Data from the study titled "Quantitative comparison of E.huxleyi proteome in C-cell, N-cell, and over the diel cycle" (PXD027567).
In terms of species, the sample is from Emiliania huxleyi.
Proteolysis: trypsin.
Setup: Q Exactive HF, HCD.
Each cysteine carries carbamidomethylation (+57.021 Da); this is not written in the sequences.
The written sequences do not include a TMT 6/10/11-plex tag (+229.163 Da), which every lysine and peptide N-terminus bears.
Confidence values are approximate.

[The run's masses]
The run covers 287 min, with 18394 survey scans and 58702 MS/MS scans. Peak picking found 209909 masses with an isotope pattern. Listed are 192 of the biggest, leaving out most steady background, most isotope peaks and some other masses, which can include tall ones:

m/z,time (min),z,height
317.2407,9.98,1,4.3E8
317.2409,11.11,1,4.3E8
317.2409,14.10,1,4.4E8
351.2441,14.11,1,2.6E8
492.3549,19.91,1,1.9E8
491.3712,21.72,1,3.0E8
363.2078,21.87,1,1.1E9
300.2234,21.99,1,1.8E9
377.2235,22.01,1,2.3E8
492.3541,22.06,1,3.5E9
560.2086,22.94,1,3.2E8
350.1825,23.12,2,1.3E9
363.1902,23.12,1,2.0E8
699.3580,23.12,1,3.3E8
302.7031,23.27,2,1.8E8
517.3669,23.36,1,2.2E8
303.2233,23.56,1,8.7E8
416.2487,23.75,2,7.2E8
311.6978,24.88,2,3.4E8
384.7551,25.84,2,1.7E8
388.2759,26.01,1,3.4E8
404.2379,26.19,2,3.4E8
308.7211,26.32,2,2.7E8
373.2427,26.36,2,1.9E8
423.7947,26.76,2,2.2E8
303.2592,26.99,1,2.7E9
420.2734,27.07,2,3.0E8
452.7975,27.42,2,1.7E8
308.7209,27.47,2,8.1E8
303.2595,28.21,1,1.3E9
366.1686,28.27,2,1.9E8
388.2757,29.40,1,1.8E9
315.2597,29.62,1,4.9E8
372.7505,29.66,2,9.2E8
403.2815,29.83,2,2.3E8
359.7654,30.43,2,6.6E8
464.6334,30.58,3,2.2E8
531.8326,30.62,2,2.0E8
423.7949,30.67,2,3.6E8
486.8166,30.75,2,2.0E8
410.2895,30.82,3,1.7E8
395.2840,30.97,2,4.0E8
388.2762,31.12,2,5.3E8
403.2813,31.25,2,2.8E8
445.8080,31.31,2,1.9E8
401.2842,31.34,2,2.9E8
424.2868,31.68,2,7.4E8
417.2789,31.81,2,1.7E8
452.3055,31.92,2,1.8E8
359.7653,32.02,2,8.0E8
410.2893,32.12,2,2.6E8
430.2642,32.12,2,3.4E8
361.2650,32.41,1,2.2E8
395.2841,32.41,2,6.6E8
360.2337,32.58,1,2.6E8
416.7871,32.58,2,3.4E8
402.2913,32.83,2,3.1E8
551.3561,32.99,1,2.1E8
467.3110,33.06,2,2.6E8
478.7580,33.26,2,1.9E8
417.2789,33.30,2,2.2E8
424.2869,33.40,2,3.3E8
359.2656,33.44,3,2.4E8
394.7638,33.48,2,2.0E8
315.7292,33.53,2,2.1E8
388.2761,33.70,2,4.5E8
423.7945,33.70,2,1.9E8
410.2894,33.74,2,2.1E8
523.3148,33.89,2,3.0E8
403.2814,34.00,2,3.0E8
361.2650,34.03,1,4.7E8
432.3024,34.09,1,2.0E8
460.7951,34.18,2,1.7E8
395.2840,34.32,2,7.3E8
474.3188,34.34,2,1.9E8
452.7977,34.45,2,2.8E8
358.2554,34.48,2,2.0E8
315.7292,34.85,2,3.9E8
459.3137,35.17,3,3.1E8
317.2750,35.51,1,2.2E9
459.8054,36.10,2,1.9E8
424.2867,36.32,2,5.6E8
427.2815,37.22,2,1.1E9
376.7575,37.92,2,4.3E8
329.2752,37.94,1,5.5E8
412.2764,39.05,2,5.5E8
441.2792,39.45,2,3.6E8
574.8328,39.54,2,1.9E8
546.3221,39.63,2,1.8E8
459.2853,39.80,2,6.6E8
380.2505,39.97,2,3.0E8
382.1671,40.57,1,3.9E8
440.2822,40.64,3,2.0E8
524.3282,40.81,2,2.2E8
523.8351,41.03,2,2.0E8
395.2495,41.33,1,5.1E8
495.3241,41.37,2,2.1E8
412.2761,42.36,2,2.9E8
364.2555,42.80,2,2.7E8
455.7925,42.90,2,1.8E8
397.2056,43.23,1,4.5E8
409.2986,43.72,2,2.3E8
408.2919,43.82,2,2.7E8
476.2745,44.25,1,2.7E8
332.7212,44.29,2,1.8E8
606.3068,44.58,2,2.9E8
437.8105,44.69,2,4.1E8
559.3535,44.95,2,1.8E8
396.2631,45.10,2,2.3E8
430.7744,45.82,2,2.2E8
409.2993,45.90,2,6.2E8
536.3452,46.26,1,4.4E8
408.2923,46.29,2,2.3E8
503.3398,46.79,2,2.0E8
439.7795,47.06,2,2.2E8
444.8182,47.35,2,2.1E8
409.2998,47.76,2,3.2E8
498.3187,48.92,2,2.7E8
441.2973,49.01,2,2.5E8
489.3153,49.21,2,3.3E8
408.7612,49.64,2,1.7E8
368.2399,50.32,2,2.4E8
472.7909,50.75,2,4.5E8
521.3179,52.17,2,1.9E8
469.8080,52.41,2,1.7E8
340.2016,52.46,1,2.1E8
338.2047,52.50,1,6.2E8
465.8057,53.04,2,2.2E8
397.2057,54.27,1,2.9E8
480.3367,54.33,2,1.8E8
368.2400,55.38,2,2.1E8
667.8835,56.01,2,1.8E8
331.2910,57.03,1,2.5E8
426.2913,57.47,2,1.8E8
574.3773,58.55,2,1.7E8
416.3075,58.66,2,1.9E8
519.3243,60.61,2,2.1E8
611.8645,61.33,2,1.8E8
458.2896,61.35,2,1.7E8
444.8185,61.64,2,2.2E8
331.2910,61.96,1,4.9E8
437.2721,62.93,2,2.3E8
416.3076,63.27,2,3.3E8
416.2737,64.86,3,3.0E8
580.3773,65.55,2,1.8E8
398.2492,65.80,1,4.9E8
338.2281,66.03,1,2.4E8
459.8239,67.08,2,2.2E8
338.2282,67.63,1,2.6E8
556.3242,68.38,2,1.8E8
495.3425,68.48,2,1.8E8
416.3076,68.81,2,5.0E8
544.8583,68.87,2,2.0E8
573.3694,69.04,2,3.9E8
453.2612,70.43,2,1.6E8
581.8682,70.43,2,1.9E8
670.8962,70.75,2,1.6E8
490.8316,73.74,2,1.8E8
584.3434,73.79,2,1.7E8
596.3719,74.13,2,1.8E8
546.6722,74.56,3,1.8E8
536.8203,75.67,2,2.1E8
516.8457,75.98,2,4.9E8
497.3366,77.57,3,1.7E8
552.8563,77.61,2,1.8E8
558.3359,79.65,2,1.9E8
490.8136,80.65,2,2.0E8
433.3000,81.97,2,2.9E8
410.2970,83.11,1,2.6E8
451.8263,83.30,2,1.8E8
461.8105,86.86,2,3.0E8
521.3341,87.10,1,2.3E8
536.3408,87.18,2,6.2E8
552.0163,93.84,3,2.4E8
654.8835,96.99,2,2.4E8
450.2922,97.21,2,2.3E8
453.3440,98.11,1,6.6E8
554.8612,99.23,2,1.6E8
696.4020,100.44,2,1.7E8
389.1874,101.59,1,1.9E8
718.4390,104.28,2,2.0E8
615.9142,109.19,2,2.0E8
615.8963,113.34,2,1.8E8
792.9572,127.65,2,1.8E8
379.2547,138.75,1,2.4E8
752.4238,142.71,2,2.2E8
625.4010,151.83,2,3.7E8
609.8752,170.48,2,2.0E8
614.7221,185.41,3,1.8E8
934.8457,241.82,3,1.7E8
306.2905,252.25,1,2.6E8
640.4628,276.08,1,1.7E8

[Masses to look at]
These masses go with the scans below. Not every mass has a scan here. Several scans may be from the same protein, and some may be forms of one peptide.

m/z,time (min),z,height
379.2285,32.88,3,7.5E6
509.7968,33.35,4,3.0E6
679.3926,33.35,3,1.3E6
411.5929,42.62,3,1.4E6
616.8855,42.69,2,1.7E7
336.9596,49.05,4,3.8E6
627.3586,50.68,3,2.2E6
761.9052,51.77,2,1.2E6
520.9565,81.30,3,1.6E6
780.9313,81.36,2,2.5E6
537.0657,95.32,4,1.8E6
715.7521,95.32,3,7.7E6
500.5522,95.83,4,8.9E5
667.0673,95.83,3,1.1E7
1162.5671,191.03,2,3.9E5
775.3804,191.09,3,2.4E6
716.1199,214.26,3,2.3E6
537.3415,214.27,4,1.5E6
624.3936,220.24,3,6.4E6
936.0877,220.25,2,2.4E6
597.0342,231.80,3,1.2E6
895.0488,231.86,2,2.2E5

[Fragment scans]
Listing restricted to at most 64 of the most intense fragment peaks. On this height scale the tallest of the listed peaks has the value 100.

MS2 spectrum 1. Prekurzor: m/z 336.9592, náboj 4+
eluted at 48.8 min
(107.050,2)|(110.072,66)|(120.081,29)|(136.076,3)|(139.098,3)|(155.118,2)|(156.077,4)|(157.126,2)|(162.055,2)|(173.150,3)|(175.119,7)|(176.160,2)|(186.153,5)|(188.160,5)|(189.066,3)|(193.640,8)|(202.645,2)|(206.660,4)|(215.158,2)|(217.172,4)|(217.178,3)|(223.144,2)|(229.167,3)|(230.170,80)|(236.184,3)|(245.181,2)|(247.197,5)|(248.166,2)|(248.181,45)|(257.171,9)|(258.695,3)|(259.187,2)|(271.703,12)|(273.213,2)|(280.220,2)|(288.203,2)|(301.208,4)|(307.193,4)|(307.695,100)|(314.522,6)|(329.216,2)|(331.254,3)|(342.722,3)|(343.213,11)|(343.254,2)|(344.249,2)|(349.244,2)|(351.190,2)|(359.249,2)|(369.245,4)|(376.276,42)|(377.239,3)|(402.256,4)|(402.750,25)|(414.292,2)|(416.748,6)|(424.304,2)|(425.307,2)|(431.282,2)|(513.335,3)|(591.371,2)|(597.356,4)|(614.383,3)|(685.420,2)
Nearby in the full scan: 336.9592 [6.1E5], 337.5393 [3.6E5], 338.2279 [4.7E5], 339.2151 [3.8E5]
Leading candidate: RLDAFHK (fairly confident, 95%)
From: Adenylate kinase (EMIHUDRAFT_444171, R1CAB2)
Peaks accounted for: y1 376.276, y2 513.335, y2²⁺ 257.171, b1²⁺ 193.640, b3 614.383, b3²⁺ 307.695, b4 685.420, b4²⁺ 343.213, b5²⁺ 416.748, y1-NH3 359.249, b3-NH3 597.356, imm. H 110.072, imm. F 120.081, cleaved tag 230.170

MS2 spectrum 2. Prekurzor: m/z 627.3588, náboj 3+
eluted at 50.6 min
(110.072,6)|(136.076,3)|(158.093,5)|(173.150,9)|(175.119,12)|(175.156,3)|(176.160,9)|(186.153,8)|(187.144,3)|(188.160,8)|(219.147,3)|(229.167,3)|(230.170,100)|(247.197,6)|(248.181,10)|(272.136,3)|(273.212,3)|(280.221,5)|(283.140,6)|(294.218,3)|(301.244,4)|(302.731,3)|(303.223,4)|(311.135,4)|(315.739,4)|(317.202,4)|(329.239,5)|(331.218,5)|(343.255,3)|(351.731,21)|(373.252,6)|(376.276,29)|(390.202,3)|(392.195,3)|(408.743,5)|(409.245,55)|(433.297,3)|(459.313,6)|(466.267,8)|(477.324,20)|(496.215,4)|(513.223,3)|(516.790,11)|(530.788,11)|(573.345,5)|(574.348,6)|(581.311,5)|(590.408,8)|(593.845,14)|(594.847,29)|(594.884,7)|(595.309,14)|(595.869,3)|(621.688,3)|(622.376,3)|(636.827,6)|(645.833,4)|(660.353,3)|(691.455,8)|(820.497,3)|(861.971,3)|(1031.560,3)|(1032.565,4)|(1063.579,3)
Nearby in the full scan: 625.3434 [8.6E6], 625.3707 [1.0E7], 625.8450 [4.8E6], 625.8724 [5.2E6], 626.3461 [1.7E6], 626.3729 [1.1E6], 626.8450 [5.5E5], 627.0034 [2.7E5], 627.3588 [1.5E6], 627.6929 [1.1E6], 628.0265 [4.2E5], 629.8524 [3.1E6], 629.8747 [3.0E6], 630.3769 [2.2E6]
Leading candidate: KDDNEETLTK (confident, 99%)
From: Adenylate kinase (EMIHUDRAFT_444171, R1CAB2)
Peaks accounted for: y1 376.276, y2 477.324, y3 590.408, y4 691.455, y5 820.497, y7 1063.579, b1²⁺ 294.218, b2²⁺ 351.731, b3²⁺ 409.245, b4²⁺ 466.267, b5²⁺ 530.788, b6²⁺ 595.309, b7²⁺ 645.833, y2-H2O 459.313, b7-H2O²⁺ 636.827, prec-NH3³⁺ 621.688, cleaved tag 230.170

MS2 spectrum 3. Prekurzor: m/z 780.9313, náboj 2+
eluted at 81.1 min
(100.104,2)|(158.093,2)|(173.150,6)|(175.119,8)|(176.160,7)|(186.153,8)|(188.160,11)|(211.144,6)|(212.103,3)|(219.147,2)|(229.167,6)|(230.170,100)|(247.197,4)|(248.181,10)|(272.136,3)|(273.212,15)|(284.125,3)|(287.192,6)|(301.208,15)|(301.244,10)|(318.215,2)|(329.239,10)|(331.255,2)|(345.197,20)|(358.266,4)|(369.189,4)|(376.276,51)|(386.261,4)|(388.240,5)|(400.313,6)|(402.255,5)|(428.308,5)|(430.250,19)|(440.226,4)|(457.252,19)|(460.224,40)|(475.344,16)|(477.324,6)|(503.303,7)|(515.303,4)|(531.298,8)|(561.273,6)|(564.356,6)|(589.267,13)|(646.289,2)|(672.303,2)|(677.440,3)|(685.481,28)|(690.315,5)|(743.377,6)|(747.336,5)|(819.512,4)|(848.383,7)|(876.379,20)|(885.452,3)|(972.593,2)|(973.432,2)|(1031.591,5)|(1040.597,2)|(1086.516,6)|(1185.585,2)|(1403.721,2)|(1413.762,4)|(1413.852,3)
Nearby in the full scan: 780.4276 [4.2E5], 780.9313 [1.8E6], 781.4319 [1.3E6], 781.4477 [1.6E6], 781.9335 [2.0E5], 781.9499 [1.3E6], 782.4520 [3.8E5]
Leading candidate: DDETGEPLVK (confident, 99%)
From: Adenylate kinase (EMIHUDRAFT_444171, R1CAB2)
Peaks accounted for: y1 376.276, y2 475.344, y4 685.481, y7 972.593, b1 345.197, b2 460.224, b3 589.267, b4 690.315, b5 747.336, b6 876.379, b7 973.432, b8 1086.516, b9 1185.585, y1-H2O 358.266, b4-H2O 672.303, a3 561.273, a6 848.383, int(GEP) 284.125, cleaved tag 230.170
Likely co-fragmented peptide: AETPDAALSTK (2+, m/z 781.45): b2 430.250, y2 477.324, b3 531.298, y3 564.356, y4 677.440, b5 743.377, y6 819.512, b7 885.452, y8 1031.591

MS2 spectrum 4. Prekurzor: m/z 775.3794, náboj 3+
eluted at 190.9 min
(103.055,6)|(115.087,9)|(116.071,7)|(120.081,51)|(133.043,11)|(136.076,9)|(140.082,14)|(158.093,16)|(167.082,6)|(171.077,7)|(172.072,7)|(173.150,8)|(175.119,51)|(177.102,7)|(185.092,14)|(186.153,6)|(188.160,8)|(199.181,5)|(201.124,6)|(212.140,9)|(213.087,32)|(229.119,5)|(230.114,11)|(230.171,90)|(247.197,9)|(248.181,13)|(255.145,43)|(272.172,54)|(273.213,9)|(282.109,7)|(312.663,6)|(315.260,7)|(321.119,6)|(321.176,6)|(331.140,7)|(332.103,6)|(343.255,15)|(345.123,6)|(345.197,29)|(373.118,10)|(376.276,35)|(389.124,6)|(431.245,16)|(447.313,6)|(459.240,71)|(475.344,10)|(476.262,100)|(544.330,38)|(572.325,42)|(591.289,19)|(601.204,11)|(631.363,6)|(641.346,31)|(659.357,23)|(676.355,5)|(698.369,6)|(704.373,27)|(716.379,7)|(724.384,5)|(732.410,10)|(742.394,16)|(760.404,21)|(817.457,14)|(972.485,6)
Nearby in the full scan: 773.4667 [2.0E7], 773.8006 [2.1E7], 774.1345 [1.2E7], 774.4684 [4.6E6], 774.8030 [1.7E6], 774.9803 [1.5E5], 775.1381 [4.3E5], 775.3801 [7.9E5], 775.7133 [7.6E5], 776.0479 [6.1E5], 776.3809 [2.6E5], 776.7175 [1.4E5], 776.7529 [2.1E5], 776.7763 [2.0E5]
Leading candidate: DNISTPDCGNGFILDGFPR (confident, 99%)
From: Adenylate kinase (EMIHUDRAFT_444171, R1CAB2)
Peaks accounted for: y1 175.119, y2 272.172, y4 476.262, y5 591.289, y6 704.373, y7 817.457, b1 345.197, b2 459.240, b3 572.325, b4 659.357, b5 760.404, b7 972.485, y1-NH3 158.093, y2-NH3 255.145, b4-H2O 641.346, b5-H2O 742.394, a2 431.245, a3 544.330, a4 631.363, a5 732.410, int(GN) 172.072, int(PD-CO) 185.092, int(IS) 201.124, int(PD) 213.087, int(LD) 229.119, int(CGN) 332.103, int(PDC) 373.118, int(CGNG) 389.124, int(PDCGNG) 601.204, imm. F 120.081, imm. C(cam) 133.043, cleaved tag 230.171

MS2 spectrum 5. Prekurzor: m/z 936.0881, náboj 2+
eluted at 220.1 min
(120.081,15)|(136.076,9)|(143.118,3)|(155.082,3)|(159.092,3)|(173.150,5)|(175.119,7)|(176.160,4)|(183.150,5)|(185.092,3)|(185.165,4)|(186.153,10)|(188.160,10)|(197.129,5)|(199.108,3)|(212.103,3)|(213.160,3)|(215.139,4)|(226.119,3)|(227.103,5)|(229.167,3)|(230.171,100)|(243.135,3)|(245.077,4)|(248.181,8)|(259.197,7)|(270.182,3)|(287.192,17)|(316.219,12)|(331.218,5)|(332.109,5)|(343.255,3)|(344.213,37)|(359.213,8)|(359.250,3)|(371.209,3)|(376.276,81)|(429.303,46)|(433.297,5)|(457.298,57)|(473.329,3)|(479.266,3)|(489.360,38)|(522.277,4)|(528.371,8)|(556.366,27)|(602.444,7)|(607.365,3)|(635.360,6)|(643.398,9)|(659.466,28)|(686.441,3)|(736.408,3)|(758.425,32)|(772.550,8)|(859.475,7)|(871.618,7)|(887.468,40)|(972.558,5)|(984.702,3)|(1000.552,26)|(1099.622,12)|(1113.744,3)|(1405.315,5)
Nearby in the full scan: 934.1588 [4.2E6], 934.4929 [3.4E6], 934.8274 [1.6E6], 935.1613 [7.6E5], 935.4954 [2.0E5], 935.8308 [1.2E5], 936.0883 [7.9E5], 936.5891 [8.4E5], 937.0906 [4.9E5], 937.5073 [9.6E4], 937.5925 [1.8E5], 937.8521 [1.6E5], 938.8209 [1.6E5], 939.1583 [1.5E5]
Leading candidate: GGLVSDEIVIGIIK (confident, 99%)
From: Adenylate kinase (EMIHUDRAFT_444171, R1CAB2)
Peaks accounted for: y1 376.276, y2 489.360, y3 602.444, y4 659.466, y5 772.550, y6 871.618, y7 984.702, y8 1113.744, b1 287.192, b2 344.213, b3 457.298, b4 556.366, b5 643.398, b6 758.425, b7 887.468, b8 1000.552, b9 1099.622, y1-NH3 359.250, a1 259.197, a2 316.219, a3 429.303, a4 528.371, a7 859.475, a8 972.558, int(LV-CO) 185.165, int(LV) 213.160, int(EI-CO) 215.139, int(EI) 243.135, int(DE) 245.077, int(GLV) 270.182, int(SDE) 332.109, cleaved tag 230.171

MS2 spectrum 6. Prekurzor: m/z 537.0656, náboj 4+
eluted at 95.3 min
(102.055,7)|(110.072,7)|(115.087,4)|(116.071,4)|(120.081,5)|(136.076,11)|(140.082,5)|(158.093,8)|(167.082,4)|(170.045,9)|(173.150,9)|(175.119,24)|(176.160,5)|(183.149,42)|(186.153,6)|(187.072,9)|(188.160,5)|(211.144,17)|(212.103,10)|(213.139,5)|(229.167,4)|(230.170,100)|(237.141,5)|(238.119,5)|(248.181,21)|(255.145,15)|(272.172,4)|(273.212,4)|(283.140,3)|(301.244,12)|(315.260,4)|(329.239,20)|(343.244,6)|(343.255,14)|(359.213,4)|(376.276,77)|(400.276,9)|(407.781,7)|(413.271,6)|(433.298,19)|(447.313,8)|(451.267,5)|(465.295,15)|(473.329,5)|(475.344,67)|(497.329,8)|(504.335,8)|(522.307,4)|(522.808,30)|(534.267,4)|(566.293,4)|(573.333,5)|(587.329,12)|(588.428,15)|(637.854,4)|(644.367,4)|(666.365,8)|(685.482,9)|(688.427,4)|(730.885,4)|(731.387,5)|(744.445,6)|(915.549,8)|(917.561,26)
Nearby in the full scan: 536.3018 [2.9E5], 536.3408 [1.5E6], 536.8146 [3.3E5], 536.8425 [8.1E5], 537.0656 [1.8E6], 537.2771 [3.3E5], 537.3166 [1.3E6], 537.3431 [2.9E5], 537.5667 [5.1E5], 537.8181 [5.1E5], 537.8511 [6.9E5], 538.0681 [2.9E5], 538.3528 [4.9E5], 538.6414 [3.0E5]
Against scan 3, the neutral mass is about 584.39 Da heavier. The peaks in common include scan 3's y1, y2 and y4.
Leading candidate: VAGKDDETGEPLVK (confident, 99%)
From: Adenylate kinase (EMIHUDRAFT_444171, R1CAB2)
Peaks accounted for: y1 376.276, y2 475.344, y3 588.428, y4 685.482, y4²⁺ 343.244, b1 329.239, b2 400.276, b4²⁺ 407.781, b5²⁺ 465.295, b6²⁺ 522.808, b7²⁺ 587.329, b8²⁺ 637.854, b9²⁺ 666.365, b10²⁺ 730.885, a1 301.244, imm. E 102.055, cleaved tag 230.170, b10²⁺ isotope 731.387

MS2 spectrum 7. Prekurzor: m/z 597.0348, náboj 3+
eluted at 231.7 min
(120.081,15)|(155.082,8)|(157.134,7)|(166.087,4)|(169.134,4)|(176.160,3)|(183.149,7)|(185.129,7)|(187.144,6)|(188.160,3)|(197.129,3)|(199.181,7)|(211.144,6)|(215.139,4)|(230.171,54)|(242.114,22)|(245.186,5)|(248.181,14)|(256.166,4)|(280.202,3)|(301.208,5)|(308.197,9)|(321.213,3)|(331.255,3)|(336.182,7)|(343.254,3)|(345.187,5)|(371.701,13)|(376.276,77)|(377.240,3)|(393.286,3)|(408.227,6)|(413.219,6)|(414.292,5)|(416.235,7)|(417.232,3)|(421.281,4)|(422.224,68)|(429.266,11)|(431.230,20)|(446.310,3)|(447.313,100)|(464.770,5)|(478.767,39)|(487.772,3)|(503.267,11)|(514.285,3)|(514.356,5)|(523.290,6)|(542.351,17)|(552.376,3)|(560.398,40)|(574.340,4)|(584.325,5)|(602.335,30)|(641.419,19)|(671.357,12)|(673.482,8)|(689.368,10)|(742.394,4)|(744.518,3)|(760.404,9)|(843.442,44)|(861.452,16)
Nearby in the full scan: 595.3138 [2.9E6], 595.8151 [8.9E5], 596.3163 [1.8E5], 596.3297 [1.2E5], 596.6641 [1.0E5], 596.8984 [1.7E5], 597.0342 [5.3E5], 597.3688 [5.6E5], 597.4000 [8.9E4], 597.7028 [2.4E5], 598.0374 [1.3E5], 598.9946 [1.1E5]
Leading candidate: ADSVSATIAAILAK (confident, 99%)
From: Adenylate kinase (EMIHUDRAFT_444171, R1CAB2)
Peaks accounted for: y1 376.276, y2 447.313, y3 560.398, y4 673.482, y5 744.518, b1 301.208, b2 416.235, b3 503.267, b4 602.335, b5 689.368, b6 760.404, b7 861.452, y9-NH3²⁺ 542.351, b4-H2O 584.325, b5-H2O 671.357, b6-H2O 742.394, b7-H2O 843.442, a4 574.340, int(IA-CO) 157.134, int(IA) 185.129, int(TI-CO) 187.144, int(TI-H2O) 197.129, int(TI) 215.139, int(IAA) 256.166, cleaved tag 230.171

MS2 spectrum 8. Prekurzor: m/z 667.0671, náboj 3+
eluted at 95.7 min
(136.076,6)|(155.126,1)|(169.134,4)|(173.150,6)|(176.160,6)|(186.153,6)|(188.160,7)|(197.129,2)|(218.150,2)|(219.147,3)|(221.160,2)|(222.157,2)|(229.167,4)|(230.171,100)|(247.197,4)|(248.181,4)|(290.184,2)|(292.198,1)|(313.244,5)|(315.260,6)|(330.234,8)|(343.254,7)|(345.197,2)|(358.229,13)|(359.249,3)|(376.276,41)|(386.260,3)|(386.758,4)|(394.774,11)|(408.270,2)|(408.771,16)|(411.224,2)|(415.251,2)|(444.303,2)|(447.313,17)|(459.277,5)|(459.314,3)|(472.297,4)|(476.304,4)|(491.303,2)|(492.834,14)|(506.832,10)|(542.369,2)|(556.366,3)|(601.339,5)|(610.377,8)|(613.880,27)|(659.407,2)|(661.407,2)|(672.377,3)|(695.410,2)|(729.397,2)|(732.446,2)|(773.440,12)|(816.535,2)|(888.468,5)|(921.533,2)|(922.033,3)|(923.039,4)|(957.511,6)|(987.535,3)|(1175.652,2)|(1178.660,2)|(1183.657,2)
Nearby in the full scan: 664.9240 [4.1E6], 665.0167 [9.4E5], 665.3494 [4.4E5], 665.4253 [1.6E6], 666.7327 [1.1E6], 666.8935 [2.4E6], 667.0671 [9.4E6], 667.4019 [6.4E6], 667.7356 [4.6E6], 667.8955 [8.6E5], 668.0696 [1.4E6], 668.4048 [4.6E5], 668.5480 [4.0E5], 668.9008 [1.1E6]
Leading candidate: QTKPVVDYYAK (confident, 99%)
From: Adenylate kinase (EMIHUDRAFT_444171, R1CAB2)
Peaks accounted for: y1 376.276, y2 447.313, y3 610.377, y4 773.440, y5 888.468, y6 987.535, y8 1183.657, b1 358.229, b2 459.277, b3 816.535, b3²⁺ 408.771, b5²⁺ 506.832, b6²⁺ 556.366, b7²⁺ 613.880, b8²⁺ 695.410, y1-NH3 359.249, a1 330.234, int(PV-CO) 169.134, int(PV) 197.129, int(PVVD) 411.224, int(TK) 459.314, imm. Y 136.076, cleaved tag 230.171

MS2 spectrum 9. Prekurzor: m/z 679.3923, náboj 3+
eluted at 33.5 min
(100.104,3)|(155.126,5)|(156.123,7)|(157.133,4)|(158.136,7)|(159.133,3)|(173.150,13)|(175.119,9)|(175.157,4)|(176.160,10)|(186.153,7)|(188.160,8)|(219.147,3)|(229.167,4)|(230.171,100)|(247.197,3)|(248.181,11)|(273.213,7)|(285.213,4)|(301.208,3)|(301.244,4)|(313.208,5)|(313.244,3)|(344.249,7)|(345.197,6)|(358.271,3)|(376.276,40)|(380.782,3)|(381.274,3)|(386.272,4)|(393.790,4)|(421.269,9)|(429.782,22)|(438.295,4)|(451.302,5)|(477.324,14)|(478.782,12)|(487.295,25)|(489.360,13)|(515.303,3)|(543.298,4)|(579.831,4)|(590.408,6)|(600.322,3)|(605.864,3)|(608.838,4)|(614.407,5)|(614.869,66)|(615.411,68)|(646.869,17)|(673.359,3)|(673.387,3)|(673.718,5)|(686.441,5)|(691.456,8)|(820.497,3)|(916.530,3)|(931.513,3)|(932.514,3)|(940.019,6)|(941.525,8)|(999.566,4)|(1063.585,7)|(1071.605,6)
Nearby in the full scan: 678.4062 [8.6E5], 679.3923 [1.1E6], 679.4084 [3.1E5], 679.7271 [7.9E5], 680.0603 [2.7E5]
Compared with scan 2, this peptide measures about 156.10 Da heavier. Recurring here: scan 2's y1, y2, y3, y4, y5 and y7. Moved by the same mass, divided by the ion's charge: scan 2's b2²⁺ to 429.782 (b3²⁺ here), b3²⁺ to 487.295 (b4²⁺ here), b5²⁺ to 608.838 (b6²⁺ here), b6²⁺ to 673.359 (b7²⁺ here).
Leading candidate: RKDDNEETLTK (confident, 99%)
From: Adenylate kinase (EMIHUDRAFT_444171, R1CAB2)
Peaks accounted for: y1 376.276, y2 477.324, y3 590.408, y4 691.456, y5 820.497, y7 1063.585, b1 386.272, b3²⁺ 429.782, b4²⁺ 487.295, b6²⁺ 608.838, b7²⁺ 673.359, y6-NH3 932.514, b3-NH3²⁺ 421.269, b4-NH3²⁺ 478.782, b6-NH3²⁺ 600.322, prec-H2O³⁺ 673.387, prec-NH3³⁺ 673.718, cleaved tag 230.171

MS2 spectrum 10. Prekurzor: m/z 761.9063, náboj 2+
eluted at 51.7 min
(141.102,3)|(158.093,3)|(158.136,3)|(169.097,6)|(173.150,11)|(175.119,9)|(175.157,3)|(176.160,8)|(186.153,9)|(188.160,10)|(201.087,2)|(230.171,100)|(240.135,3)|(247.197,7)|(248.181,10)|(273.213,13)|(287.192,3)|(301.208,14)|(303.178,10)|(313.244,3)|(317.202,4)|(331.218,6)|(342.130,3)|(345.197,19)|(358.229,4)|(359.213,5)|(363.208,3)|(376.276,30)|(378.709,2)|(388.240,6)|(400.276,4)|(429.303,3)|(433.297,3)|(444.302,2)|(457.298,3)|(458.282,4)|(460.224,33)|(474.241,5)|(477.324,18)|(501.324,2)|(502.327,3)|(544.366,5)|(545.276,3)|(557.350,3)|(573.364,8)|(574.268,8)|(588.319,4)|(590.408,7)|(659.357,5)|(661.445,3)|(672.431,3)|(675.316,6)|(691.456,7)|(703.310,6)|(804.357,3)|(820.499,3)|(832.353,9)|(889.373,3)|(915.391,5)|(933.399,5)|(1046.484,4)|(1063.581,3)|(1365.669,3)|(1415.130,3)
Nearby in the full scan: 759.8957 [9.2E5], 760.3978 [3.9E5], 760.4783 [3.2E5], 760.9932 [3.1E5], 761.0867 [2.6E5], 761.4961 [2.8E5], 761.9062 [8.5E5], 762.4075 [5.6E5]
Against scan 2, this peptide measures about 357.26 Da lighter. Shared peaks include scan 2's y1, y2, y3, y4, y5 and y7.
Leading candidate: DDNEETLTK (confident, 99%)
From: Adenylate kinase (EMIHUDRAFT_444171, R1CAB2)
Peaks accounted for: y1 376.276, y2 477.324, y3 590.408, y4 691.456, y5 820.499, y7 1063.581, b1 345.197, b2 460.224, b3 574.268, b4 703.310, b5 832.353, b6 933.399, b7 1046.484, b6-H2O 915.391, a1 317.202, a4 675.316, a5 804.357, cleaved tag 230.171

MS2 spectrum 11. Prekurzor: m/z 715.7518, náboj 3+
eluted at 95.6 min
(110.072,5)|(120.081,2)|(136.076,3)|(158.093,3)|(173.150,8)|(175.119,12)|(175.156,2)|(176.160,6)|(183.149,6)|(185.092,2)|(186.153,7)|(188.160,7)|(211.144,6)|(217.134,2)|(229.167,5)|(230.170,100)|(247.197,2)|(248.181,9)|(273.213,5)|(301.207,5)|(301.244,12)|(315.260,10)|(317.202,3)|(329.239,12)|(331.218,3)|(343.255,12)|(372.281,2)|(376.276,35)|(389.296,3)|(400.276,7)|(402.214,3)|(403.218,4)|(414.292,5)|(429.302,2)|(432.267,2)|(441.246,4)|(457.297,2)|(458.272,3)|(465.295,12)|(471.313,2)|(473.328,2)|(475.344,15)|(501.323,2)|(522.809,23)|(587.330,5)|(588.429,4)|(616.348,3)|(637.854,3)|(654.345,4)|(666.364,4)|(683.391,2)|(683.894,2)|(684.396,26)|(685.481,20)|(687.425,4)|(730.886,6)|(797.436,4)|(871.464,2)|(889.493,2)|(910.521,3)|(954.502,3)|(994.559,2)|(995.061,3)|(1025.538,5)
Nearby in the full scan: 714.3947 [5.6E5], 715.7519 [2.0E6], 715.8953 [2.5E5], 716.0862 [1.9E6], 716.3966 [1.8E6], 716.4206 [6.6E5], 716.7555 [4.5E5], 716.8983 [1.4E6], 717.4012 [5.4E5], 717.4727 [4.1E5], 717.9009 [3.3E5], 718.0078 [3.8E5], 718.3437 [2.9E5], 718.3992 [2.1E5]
The same neutral mass as scan 6, at another charge and at about the same time. Recurring here: that scan's b7²⁺, b8²⁺, b9²⁺, b10²⁺, y1, y2, y3 and y4.
Leading candidate: VAGKDDETGEPLVK (confident, 99%)
From: Adenylate kinase (EMIHUDRAFT_444171, R1CAB2)
Peaks accounted for: y1 376.276, y2 475.344, y3 588.429, y4 685.481, b1 329.239, b2 400.276, b3 457.297, b5²⁺ 465.295, b6²⁺ 522.809, b7²⁺ 587.330, b8²⁺ 637.854, b9²⁺ 666.364, b10²⁺ 730.886, a1 301.244, a2 372.281, a3 429.302, cleaved tag 230.170

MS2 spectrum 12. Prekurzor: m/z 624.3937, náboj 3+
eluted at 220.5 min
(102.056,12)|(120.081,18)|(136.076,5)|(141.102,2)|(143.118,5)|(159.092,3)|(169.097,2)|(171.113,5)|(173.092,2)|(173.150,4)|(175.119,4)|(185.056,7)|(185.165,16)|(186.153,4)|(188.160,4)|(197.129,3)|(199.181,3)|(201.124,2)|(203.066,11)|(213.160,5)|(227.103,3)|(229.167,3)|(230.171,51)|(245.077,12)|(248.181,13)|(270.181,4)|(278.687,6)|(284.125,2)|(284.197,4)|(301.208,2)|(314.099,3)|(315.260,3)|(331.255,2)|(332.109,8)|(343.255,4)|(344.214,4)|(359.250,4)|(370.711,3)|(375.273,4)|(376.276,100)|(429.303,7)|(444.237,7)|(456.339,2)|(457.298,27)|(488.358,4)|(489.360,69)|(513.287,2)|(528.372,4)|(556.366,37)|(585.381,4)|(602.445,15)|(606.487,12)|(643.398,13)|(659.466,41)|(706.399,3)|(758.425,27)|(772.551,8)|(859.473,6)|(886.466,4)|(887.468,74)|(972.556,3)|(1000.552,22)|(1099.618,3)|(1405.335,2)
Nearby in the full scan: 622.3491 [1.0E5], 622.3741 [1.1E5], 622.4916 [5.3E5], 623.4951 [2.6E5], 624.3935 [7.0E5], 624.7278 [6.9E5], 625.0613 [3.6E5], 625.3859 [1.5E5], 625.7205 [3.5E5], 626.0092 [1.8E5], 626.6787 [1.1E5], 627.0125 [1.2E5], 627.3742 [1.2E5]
The same neutral mass as scan 5, in a different charge state and at about the same time. Recurring here: that scan's b7, b8, b9, y1, y2, y3, y4 and y5.
Leading candidate: GGLVSDEIVIGIIK (confident, 99%)
From: Adenylate kinase (EMIHUDRAFT_444171, R1CAB2)
Peaks accounted for: y1 376.276, y2 489.360, y3 602.445, y4 659.466, y5 772.551, b2 344.214, b3 457.298, b4 556.366, b5 643.398, b6 758.425, b7 887.468, b8 1000.552, b9 1099.618, y1-NH3 359.250, a3 429.303, a4 528.372, a7 859.473, a8 972.556, int(GL-CO) 143.118, int(GL) 171.113, int(SD-H2O) 185.056, int(LV-CO) 185.165, int(SD) 203.066, int(LV) 213.160, int(DE) 245.077, int(GLV) 270.181, int(IGI) 284.197, int(SDE-H2O) 314.099, int(SDE) 332.109, imm. E 102.056, cleaved tag 230.171

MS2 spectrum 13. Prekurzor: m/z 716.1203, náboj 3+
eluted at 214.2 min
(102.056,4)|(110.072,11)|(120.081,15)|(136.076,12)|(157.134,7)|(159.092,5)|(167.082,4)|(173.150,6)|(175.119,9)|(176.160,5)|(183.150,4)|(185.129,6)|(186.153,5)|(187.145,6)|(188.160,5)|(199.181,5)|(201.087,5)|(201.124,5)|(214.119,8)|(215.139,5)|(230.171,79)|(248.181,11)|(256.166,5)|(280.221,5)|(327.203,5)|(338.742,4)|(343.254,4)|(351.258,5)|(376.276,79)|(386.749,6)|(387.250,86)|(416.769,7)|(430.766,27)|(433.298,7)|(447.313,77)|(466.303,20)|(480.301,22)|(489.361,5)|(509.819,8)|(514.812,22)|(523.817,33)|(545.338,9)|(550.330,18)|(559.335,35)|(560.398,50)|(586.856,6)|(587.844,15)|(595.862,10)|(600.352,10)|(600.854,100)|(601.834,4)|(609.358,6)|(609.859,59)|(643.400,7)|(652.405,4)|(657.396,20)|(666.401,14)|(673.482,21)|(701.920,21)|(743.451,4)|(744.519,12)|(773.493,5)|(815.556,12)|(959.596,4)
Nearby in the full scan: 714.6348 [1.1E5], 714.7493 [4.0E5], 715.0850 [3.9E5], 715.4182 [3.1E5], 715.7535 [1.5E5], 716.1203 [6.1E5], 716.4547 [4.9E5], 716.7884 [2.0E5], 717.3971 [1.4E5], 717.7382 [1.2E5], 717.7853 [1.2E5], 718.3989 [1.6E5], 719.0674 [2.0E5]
Compared with scan 7, this peptide measures about 357.26 Da heavier. The peaks in common include scan 7's y1, y2, y3, y4 and y5. Moved by the same mass: that scan's b2 to 773.493 (b3 here), b4 to 959.596 (b5 here).
Leading candidate: KADSVSATIAAILAK (confident, 99%)
From: Adenylate kinase (EMIHUDRAFT_444171, R1CAB2)
Peaks accounted for: y1 376.276, y2 447.313, y3 560.398, y4 673.482, y5 744.519, y6 815.556, b3 773.493, b3²⁺ 387.250, b4²⁺ 430.766, b5 959.596, b5²⁺ 480.301, b6²⁺ 523.817, b7²⁺ 559.335, b8²⁺ 609.859, b9²⁺ 666.401, b10²⁺ 701.920, b6-H2O²⁺ 514.812, b7-H2O²⁺ 550.330, b8-H2O²⁺ 600.854, b9-H2O²⁺ 657.396, int(IA-CO) 157.134, int(IA) 185.129, int(TI-CO) 187.145, int(TI) 215.139, int(IAA) 256.166, cleaved tag 230.171

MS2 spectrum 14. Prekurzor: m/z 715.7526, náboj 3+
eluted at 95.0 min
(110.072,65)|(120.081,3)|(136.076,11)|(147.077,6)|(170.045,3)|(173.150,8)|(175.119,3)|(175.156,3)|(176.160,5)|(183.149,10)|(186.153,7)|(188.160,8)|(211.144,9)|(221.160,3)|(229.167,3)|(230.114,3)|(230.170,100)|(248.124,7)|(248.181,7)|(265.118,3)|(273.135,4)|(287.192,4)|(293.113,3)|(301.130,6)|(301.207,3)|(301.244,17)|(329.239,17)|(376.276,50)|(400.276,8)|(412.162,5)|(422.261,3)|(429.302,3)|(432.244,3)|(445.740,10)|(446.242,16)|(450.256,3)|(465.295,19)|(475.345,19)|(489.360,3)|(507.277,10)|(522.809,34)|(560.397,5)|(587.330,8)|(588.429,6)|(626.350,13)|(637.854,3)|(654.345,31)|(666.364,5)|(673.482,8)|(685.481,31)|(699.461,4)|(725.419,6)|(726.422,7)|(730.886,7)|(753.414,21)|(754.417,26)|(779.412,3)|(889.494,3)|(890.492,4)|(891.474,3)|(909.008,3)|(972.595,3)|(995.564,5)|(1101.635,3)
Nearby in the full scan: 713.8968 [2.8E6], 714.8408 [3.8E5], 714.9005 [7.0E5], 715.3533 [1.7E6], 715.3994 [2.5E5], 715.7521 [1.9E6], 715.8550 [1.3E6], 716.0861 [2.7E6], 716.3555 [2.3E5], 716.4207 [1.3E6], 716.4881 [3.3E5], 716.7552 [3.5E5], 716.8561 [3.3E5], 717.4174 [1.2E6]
Same precursor as scan 11. Recurring here: scan 11's b7²⁺, b8²⁺, b9²⁺, b10²⁺, y1, y2, y3 and y4.
Leading candidate: VAGKDDETGEPLVK (confident, 99%)
From: Adenylate kinase (EMIHUDRAFT_444171, R1CAB2)
Peaks accounted for: y1 376.276, y2 475.345, y3 588.429, y4 685.481, y7 972.595, y8 1101.635, y13²⁺ 909.008, b1 329.239, b2 400.276, b5²⁺ 465.295, b6²⁺ 522.809, b7²⁺ 587.330, b8²⁺ 637.854, b9²⁺ 666.364, b10²⁺ 730.886, b11²⁺ 779.412, a1 301.244, a3 429.302, cleaved tag 230.170

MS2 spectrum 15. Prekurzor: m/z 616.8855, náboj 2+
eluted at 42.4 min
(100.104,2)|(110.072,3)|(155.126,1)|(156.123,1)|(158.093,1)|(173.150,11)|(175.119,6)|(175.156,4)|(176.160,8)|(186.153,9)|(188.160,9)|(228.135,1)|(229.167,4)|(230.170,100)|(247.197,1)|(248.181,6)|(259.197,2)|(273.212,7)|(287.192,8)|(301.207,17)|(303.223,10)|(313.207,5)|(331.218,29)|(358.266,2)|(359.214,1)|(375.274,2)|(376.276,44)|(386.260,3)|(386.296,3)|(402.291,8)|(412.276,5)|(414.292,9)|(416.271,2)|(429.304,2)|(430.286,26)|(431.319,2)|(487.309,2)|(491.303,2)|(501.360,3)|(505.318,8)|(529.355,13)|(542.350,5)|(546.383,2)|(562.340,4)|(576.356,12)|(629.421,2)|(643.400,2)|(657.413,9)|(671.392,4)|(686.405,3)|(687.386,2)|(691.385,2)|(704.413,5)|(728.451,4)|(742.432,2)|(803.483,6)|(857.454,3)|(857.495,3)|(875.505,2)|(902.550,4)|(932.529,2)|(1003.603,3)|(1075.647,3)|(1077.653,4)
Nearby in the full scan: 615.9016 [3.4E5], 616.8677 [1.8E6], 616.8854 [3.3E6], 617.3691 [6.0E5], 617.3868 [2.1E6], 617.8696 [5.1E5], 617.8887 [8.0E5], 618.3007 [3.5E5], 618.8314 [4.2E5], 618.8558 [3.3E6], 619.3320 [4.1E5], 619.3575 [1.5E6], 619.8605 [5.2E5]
Leading candidate: TVVQAEK (confident, 99%)
From: Adenylate kinase (EMIHUDRAFT_444171, R1CAB2)
Peaks accounted for: y1 376.276, y2 505.318, y3 576.356, y4 704.413, y5 803.483, y6 902.550, b1 331.218, b2 430.286, b3 529.355, b4 657.413, b5 728.451, b6 857.495, y1-H2O 358.266, y2-H2O 487.309, y4-H2O 686.405, y4-NH3 687.386, b2-H2O 412.276, a1 303.223, a2 402.291, a3 501.360, a4 629.421, int(VQ) 228.135, cleaved tag 230.170

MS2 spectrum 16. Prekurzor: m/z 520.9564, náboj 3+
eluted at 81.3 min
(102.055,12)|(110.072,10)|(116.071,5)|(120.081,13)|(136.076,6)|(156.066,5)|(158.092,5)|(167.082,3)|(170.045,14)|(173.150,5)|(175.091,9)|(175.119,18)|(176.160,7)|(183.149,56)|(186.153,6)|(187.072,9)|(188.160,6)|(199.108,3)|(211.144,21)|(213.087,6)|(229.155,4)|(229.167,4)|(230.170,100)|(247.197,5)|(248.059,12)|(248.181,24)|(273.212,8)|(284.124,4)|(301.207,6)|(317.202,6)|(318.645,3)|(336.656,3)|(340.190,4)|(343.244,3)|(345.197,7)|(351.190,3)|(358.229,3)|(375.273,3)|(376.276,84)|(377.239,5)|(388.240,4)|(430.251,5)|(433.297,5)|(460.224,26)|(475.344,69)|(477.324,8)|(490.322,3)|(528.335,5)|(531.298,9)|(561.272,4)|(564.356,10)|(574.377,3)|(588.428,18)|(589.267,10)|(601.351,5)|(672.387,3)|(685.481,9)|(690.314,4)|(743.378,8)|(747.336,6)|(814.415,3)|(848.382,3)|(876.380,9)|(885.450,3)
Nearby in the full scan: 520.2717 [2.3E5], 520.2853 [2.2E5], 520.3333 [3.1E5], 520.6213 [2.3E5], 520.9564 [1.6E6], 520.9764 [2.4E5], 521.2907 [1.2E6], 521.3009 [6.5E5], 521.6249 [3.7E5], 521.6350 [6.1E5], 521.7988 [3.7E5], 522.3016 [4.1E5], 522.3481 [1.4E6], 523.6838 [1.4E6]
The same neutral mass as scan 3, in a different charge state and at about the same time. The peaks in common include that scan's b2, b3, b4, b5, b6, y1, y2 and y4.
Leading candidate: DDETGEPLVK (confident, 99%)
From: Adenylate kinase (EMIHUDRAFT_444171, R1CAB2)
Peaks accounted for: y1 376.276, y2 475.344, y3 588.428, y4 685.481, y4²⁺ 343.244, b1 345.197, b2 460.224, b3 589.267, b4 690.314, b5 747.336, b6 876.380, a1 317.202, a3 561.272, a6 848.382, int(GEP) 284.124, int(EPL) 340.190, imm. E 102.055, cleaved tag 230.170
Likely co-fragmented peptide: AETPDAALSTK (3+, m/z 521.30): b2 430.251, y2 477.324, b3 531.298, y3 564.356, b5 743.378, b6 814.415, b7 885.450

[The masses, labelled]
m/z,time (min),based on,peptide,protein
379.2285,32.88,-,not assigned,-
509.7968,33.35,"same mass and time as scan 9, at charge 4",RKDDNEETLTK,Adenylate kinase (R1CAB2)
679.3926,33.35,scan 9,RKDDNEETLTK,Adenylate kinase (R1CAB2)
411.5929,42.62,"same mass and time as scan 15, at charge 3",TVVQAEK,Adenylate kinase (R1CAB2)
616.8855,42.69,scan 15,TVVQAEK,Adenylate kinase (R1CAB2)
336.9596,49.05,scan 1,RLDAFHK,Adenylate kinase (R1CAB2)
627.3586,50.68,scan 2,KDDNEETLTK,Adenylate kinase (R1CAB2)
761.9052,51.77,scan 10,DDNEETLTK,Adenylate kinase (R1CAB2)
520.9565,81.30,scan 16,DDETGEPLVK,Adenylate kinase (R1CAB2)
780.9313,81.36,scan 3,DDETGEPLVK,Adenylate kinase (R1CAB2)
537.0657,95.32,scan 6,VAGKDDETGEPLVK,Adenylate kinase (R1CAB2)
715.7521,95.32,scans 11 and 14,VAGKDDETGEPLVK,Adenylate kinase (R1CAB2)
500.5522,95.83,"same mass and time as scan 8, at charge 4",QTKPVVDYYAK,Adenylate kinase (R1CAB2)
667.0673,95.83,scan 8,QTKPVVDYYAK,Adenylate kinase (R1CAB2)
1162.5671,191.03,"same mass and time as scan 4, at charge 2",DNISTPDCGNGFILDGFPR,Adenylate kinase (R1CAB2)
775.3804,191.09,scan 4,DNISTPDCGNGFILDGFPR,Adenylate kinase (R1CAB2)
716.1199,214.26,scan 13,KADSVSATIAAILAK,Adenylate kinase (R1CAB2)
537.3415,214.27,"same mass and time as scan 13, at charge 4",KADSVSATIAAILAK,Adenylate kinase (R1CAB2)
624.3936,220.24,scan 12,GGLVSDEIVIGIIK,Adenylate kinase (R1CAB2)
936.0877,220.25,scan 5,GGLVSDEIVIGIIK,Adenylate kinase (R1CAB2)
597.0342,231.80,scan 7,ADSVSATIAAILAK,Adenylate kinase (R1CAB2)
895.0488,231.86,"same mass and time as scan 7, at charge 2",ADSVSATIAAILAK,Adenylate kinase (R1CAB2)

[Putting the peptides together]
- Scans 1, 2, 3, 4, 5, 6, 7, 8, 9, 10, 11, 12, 13, 14, 15 and 16: 12 peptides of Adenylate kinase (EMIHUDRAFT_444171, R1CAB2). These scans cover residues 82-121, 173-215 and 227-241 of its 241 residues.